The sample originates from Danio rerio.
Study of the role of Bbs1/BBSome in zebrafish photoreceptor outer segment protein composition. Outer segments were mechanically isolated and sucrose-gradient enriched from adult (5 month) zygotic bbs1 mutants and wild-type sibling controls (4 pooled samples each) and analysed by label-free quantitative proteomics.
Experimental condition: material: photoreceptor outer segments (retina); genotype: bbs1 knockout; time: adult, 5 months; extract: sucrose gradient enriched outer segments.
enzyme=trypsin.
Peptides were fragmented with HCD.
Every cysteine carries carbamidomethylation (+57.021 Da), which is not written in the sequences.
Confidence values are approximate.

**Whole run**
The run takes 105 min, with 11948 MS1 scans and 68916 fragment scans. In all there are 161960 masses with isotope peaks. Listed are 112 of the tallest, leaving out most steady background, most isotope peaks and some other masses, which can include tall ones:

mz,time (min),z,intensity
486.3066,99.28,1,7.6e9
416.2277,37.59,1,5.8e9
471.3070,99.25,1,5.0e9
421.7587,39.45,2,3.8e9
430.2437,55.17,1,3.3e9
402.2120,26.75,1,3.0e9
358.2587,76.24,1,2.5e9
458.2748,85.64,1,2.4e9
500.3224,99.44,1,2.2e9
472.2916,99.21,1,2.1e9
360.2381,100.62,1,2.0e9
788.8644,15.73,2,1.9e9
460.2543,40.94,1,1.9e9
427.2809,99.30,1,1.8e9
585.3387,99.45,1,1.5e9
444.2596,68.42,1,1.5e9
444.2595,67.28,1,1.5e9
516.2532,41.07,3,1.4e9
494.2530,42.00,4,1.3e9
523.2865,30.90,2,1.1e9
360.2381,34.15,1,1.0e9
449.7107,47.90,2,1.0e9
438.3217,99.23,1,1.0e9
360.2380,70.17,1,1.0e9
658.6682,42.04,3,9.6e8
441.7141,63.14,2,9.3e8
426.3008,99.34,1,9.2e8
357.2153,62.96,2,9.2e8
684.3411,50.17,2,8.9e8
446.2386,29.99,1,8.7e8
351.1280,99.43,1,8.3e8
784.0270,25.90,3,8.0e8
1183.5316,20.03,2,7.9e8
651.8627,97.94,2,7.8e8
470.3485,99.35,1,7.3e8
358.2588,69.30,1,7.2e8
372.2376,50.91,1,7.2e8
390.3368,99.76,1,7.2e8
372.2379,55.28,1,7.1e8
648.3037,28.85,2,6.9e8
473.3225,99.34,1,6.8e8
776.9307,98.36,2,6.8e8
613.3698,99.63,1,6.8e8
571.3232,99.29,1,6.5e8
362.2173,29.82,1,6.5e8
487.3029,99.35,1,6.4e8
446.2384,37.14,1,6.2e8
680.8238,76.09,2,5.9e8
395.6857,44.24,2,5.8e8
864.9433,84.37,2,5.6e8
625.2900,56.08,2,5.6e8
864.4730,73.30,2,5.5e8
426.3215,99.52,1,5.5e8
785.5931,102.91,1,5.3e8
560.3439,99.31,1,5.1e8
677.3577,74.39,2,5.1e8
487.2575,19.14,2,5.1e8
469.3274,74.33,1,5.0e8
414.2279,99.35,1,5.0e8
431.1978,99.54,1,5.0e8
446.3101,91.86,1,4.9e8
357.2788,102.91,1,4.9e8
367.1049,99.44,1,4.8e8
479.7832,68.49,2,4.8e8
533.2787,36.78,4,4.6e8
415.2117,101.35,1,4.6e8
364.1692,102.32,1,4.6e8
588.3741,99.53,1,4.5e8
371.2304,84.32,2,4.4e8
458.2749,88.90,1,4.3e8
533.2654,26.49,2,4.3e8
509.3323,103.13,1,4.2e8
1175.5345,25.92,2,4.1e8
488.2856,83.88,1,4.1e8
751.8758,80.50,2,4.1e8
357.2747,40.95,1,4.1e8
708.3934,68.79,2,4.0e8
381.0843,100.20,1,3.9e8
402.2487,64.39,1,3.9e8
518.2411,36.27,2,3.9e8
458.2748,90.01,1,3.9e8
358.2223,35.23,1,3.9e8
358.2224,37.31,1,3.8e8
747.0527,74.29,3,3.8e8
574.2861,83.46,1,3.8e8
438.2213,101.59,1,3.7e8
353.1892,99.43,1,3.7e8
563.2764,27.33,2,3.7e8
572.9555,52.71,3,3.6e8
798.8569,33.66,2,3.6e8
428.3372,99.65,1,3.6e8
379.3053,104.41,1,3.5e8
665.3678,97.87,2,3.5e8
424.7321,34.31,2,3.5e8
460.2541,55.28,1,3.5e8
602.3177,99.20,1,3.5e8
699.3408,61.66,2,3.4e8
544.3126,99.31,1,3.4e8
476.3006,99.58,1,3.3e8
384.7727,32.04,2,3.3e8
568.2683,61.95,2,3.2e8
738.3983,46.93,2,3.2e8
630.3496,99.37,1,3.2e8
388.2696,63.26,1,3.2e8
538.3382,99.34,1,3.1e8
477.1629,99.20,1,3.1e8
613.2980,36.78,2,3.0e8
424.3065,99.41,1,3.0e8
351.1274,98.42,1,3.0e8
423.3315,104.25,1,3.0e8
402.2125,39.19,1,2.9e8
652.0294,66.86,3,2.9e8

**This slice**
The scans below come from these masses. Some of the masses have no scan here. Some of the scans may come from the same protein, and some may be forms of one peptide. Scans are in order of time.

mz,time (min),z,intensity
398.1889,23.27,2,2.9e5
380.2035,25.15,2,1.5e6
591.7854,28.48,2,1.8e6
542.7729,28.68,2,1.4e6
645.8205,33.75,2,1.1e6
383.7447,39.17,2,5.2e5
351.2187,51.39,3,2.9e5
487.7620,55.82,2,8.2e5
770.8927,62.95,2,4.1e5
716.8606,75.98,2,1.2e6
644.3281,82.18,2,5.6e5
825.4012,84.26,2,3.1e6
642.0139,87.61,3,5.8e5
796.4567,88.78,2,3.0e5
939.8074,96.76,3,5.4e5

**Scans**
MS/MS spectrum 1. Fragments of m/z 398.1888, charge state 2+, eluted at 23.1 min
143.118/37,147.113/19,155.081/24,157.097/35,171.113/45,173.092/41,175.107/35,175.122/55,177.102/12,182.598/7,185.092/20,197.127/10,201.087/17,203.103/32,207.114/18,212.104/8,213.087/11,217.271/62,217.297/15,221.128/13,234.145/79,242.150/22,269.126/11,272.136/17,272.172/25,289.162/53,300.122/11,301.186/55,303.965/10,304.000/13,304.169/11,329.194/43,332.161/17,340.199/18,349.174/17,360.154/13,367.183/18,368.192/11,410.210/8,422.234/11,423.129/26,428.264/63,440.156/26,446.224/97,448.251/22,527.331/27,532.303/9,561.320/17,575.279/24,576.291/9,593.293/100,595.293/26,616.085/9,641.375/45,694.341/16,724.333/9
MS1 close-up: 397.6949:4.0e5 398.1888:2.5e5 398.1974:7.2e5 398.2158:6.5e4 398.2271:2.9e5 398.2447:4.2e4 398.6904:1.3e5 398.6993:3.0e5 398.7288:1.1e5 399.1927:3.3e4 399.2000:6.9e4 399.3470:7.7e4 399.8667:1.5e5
Leading candidate: AEM[Oxidation]FPGK
Reliability: probable, 85%
From: Protein-arginine deiminase (padi2, A0A8M2BJY4)
Labelled peaks: y1 147.113 | y3 301.186 | y4 448.251 | y5 595.293 | y6 724.333 | b2 201.087 | a2 173.092

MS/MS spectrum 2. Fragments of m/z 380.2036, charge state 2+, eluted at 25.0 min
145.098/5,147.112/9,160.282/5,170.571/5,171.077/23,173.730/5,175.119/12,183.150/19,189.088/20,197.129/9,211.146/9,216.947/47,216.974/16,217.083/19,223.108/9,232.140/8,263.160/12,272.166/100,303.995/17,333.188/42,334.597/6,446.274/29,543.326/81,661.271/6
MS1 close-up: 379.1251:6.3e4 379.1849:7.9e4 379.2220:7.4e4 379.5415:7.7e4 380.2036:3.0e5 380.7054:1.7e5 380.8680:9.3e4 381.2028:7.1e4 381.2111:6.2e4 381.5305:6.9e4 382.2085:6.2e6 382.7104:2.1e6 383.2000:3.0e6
Leading candidate: TDPLTGR
Reliability: confident, 99%
From: Heterogeneous nuclear ribonucleoprotein D-like isoform X1 (hnrnpdl, A0AC58GJC7)
Labelled peaks: y1 175.119 | y2 232.140 | y3 333.188 | y4 446.274 | y5 543.326 | y5^2 272.166 | b2 217.083 | y5-H2O^2 263.160 | a2 189.088 | PL-CO internal 183.150 | PL internal 211.146

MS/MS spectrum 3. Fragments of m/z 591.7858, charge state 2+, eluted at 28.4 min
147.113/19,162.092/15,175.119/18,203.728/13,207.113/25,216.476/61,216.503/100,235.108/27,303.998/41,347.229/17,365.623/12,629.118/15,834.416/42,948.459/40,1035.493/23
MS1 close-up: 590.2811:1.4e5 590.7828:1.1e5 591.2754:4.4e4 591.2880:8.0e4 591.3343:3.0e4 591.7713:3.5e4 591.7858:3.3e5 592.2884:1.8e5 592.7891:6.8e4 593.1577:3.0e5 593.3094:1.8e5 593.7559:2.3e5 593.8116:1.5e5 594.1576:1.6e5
Leading candidate: FSNGDSEVTVK
Reliability: confident, 99%
From: Sodium/potassium/calcium exchanger 3 (slc24a3, A0A8N7T746)
Labelled peaks: y1 147.113 | y3 347.229 | y8 834.416 | y9 948.459 | y10 1035.493 | b2 235.108 | a2 207.113

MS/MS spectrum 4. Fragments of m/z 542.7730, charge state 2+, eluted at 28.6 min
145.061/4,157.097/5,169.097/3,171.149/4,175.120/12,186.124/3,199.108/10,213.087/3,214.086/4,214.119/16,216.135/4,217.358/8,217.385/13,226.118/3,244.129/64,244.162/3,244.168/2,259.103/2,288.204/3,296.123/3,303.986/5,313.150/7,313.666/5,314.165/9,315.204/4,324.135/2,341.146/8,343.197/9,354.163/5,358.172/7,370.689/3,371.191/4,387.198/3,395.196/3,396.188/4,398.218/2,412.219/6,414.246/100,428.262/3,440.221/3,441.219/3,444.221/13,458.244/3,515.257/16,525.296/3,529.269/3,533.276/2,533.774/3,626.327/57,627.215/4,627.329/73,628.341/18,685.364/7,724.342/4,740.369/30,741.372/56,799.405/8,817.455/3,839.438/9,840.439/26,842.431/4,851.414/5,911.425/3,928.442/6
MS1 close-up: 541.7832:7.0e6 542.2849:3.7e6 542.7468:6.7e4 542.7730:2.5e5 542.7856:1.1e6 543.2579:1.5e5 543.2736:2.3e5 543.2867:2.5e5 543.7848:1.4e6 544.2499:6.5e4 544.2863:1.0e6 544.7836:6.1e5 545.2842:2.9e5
Leading candidate: GVENGLAGPDR
Reliability: probable, 90%
From: Sodium/potassium/calcium exchanger 3 (slc24a3, A0A8N7T746)
Labelled peaks: y1 175.120 | y3 387.198 | y4 444.221 | y5 515.257 | y6 628.341 | y7 685.364 | y8 799.405 | y9 928.442 | b2 157.097 | y9-NH3 911.425
Likely also present: SGVVNPDPAAR, 2+, precursor 541.78. Ions: b2 145.061 | b3 244.129 | b4 343.197 | y4 414.246 | y6 626.327 | y7 740.369 | y8 839.438

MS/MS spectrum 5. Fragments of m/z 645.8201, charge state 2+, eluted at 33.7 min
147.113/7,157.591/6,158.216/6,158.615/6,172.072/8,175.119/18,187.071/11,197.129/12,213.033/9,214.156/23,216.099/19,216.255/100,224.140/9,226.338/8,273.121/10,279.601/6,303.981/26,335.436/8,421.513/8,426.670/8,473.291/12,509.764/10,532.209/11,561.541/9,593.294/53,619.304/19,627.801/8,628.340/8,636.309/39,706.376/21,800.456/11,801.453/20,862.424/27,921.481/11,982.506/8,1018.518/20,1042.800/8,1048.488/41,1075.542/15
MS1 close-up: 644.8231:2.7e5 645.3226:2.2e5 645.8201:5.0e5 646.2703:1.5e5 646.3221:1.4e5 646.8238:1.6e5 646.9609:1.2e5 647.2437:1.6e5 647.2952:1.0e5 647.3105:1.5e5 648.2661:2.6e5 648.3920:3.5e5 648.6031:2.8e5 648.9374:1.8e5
Leading candidate: TNGPSQLPEGYK
Reliability: confident, 99%
From: Protein-arginine deiminase (padi2, A0A8M2BJY4)
Labelled peaks: y1 147.113 | y5 593.294 | y6 706.376 | y8 921.481 | y9 1018.518 | y9^2 509.764 | y10 1075.542 | b2 216.099 | b3 273.121

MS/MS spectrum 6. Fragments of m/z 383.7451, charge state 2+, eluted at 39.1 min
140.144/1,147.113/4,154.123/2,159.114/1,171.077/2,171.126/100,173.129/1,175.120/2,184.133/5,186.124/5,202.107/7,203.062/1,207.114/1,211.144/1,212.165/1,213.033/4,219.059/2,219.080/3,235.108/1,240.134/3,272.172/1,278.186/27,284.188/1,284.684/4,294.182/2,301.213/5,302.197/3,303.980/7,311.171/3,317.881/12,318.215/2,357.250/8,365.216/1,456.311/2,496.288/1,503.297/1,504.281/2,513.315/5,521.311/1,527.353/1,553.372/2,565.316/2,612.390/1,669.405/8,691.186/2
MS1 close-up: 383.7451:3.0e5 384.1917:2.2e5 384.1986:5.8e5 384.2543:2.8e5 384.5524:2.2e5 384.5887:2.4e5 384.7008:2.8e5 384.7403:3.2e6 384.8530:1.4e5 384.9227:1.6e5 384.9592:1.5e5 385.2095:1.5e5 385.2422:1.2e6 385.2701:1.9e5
Leading candidate: NVPVPLK
Reliability: probable, 90%
From: Zgc:92481 (vwa5a, Q66HV5)
Labelled peaks: y1 147.113 | y3 357.250 | y5 553.372 | b3 311.171 | a2 186.124

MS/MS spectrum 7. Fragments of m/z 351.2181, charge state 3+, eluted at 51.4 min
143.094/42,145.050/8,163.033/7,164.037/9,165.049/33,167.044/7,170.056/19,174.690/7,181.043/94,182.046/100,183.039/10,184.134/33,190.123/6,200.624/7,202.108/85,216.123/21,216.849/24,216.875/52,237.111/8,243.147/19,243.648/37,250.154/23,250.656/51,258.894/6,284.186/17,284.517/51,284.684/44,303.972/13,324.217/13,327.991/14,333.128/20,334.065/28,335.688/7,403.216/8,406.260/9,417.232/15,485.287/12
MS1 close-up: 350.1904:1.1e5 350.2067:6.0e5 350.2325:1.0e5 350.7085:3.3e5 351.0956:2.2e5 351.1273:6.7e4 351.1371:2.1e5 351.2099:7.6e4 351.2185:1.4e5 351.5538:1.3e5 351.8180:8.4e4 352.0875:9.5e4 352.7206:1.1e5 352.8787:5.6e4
Leading candidate: no confident match

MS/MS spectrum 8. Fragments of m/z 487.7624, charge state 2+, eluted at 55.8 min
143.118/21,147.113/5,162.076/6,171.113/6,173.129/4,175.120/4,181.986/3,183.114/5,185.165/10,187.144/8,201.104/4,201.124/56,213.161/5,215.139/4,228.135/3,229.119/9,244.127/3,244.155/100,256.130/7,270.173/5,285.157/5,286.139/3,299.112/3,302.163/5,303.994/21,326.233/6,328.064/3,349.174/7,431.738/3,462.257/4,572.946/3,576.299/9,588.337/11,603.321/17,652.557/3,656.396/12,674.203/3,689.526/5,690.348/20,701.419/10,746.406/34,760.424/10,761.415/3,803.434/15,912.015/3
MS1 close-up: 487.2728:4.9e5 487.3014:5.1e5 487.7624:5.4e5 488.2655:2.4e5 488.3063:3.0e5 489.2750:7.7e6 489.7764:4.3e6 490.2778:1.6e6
Leading candidate: DLGINLSDK
Reliability: confident, 99%
From: Mitochondrial adenyl nucleotide antiporter SLC25A24 (slc25a24, Q66L49)
Labelled peaks: y1 147.113 | y3 349.174 | y4 462.257 | y5 576.299 | y7 746.406 | b2 229.119 | b3 286.139 | y2-H2O 244.127 | a2 201.124 | GIN internal 285.157

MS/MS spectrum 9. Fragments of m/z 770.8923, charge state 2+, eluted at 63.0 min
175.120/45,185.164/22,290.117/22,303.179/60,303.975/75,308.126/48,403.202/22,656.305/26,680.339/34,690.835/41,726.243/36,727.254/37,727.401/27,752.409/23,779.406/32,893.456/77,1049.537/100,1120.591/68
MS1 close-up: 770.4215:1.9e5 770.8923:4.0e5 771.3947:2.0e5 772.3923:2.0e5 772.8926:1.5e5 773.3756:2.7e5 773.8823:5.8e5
Leading candidate: YGSLAGVNVVYDQR
Reliability: confident, 99%
From: Transformer-2 protein homolog alpha (tra2a, Q7T2A0)
Labelled peaks: y1 175.120 | y2 303.179 | y5 680.339 | y6 779.406 | y7 893.456 | y9 1049.537 | y10 1120.591 | b3 308.126 | b3-H2O 290.117 | b4-H2O 403.202

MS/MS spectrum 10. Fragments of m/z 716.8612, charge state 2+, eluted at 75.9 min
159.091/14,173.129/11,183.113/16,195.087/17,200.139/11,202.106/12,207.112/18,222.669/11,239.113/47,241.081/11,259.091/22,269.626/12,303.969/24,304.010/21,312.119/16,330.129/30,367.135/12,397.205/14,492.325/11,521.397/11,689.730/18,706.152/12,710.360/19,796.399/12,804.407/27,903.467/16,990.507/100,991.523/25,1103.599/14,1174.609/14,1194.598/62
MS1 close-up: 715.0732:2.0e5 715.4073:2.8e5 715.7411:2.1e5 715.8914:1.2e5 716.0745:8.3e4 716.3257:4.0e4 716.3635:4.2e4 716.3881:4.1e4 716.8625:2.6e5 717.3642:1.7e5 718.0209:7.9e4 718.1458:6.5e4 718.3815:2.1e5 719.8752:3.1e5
Leading candidate: EEAISVNDLLSDK
Reliability: probable, 90%
From: Protein-arginine deiminase (padi2, A0A8M2BJY4)
Labelled peaks: y7 804.407 | y8 903.467 | y9 990.507 | y10 1103.599 | y11 1174.609 | b2 259.091 | b3 330.129 | b2-H2O 241.081 | b3-H2O 312.119

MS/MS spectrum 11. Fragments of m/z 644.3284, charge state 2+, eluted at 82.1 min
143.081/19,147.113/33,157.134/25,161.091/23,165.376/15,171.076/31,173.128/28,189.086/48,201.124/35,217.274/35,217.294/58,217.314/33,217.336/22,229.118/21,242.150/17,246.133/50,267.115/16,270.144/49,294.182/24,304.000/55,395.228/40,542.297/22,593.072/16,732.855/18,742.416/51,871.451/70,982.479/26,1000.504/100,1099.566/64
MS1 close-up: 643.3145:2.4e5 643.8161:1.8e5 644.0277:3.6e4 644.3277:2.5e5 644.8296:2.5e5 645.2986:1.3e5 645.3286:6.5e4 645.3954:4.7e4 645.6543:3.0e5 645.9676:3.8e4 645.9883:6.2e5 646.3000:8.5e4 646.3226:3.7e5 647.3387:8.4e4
Leading candidate: STVEESLFTFK
Reliability: confident, 99%
From: Mitochondrial inner membrane protease ATP23 homolog (atp23, A4IGF3)
Labelled peaks: y1 147.113 | y2 294.182 | y3 395.228 | y4 542.297 | y6 742.416 | y7 871.451 | y8 1000.504 | y9 1099.566 | b2 189.086 | y8-H2O 982.479 | b2-H2O 171.076 | b3-H2O 270.144 | a2 161.091 | TV-CO internal 173.128 | TV internal 201.124 | VE internal 229.118

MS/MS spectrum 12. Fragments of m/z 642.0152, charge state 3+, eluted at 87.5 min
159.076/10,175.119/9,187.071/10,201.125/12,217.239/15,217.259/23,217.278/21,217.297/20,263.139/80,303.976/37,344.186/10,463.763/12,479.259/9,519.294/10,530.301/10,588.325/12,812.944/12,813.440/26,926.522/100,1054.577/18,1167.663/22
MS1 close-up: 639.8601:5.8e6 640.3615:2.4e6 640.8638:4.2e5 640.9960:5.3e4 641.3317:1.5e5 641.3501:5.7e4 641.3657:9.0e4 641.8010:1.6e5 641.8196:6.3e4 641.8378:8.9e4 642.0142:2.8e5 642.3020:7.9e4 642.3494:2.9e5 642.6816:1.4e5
Leading candidate: ADLGGTEILQPLQHIYR
Reliability: probable, 90%
From: Zgc:92481 (vwa5a, Q66HV5)
Labelled peaks: y1 175.119 | y4 588.325 | y7 926.522 | y7^2 463.763 | y8 1054.577 | y9 1167.663 | y14^2 812.944 | b2 187.071 | a2 159.076

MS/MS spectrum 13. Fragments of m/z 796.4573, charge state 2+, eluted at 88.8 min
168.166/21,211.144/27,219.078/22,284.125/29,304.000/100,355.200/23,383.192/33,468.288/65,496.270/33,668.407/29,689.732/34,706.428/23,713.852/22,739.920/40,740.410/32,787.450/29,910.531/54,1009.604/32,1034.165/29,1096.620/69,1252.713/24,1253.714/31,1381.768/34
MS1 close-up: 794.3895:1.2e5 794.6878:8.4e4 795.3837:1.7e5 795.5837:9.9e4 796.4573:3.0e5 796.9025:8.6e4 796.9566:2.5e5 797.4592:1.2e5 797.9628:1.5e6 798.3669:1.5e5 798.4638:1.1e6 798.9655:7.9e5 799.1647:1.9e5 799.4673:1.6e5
Leading candidate: LPEGVSVELLSPPVR
Reliability: confident, 99%
From: Zgc:92481 (vwa5a, Q66HV5)
Labelled peaks: y4 468.288 | y6 668.407 | y8 910.531 | y9 1009.604 | y10 1096.620 | y12 1252.713 | y13 1381.768 | y14^2 739.920 | b2 211.144 | b5 496.270 | precursor-H2O^2 787.450 | PEG internal 284.125 | PEGV internal 383.192 | y12 13C 1253.714

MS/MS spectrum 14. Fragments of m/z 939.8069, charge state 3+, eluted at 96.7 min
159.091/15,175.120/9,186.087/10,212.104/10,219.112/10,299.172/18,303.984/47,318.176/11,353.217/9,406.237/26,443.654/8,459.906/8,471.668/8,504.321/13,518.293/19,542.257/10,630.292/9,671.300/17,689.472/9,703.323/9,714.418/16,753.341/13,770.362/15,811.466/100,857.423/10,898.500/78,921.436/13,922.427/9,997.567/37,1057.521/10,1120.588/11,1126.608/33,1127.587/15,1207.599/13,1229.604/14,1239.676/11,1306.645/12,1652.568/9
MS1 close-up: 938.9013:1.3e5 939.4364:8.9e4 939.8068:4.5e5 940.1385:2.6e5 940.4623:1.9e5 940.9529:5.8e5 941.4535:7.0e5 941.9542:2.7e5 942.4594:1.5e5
Leading candidate: NALNEEVSSLDSFGNLEVSPPVTVNGK with an M+1 precursor
Reliability: confident, 98%
From: Protein-arginine deiminase (padi2, A0A8M2BJY4)
Labelled peaks: y3 318.176 | y5 518.293 | y7 714.418 | y8 811.466 | y8^2 406.237 | y9 898.500 | y10 997.567 | y11 1126.608 | b2 186.087 | b3 299.172 | b5 542.257 | b6 671.300 | b7 770.362 | b10 1057.521 | b7-NH3 753.341

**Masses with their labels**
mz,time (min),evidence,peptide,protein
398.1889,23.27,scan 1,AEM[Oxidation]FPGK,padi2
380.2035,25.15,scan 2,TDPLTGR,hnrnpdl
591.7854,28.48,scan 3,FSNGDSEVTVK,slc24a3
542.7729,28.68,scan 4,GVENGLAGPDR,slc24a3
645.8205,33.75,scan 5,TNGPSQLPEGYK,padi2
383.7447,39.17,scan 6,NVPVPLK,vwa5a
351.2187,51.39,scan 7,unknown,-
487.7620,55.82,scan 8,DLGINLSDK,slc25a24
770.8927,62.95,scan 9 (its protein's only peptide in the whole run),YGSLAGVNVVYDQR,tra2a (rests on one peptide)
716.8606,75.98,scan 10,EEAISVNDLLSDK,padi2
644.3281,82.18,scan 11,STVEESLFTFK,atp23
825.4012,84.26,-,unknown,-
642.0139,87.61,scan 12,ADLGGTEILQPLQHIYR,vwa5a
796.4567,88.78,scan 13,LPEGVSVELLSPPVR,vwa5a
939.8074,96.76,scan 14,NALNEEVSSLDSFGNLEVSPPVTVNGK with an M+1 precursor,padi2

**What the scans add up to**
- Scans 1, 5, 10 and 14: 4 peptides of Protein-arginine deiminase (padi2, A0A8M2BJY4). These scans cover residues 182-193, 403-429 and 520-539 of its 675 residues.
- Scans 3 and 4: 2 peptides of Sodium/potassium/calcium exchanger 3 (slc24a3, A0A8N7T746). These scans cover residues 376-386 and 392-402 of its 660 residues.
- Scans 6, 12 and 13: 3 peptides of Zgc:92481 (vwa5a, Q66HV5). These scans cover residues 12-18, 359-375 and 472-486 of its 804 residues.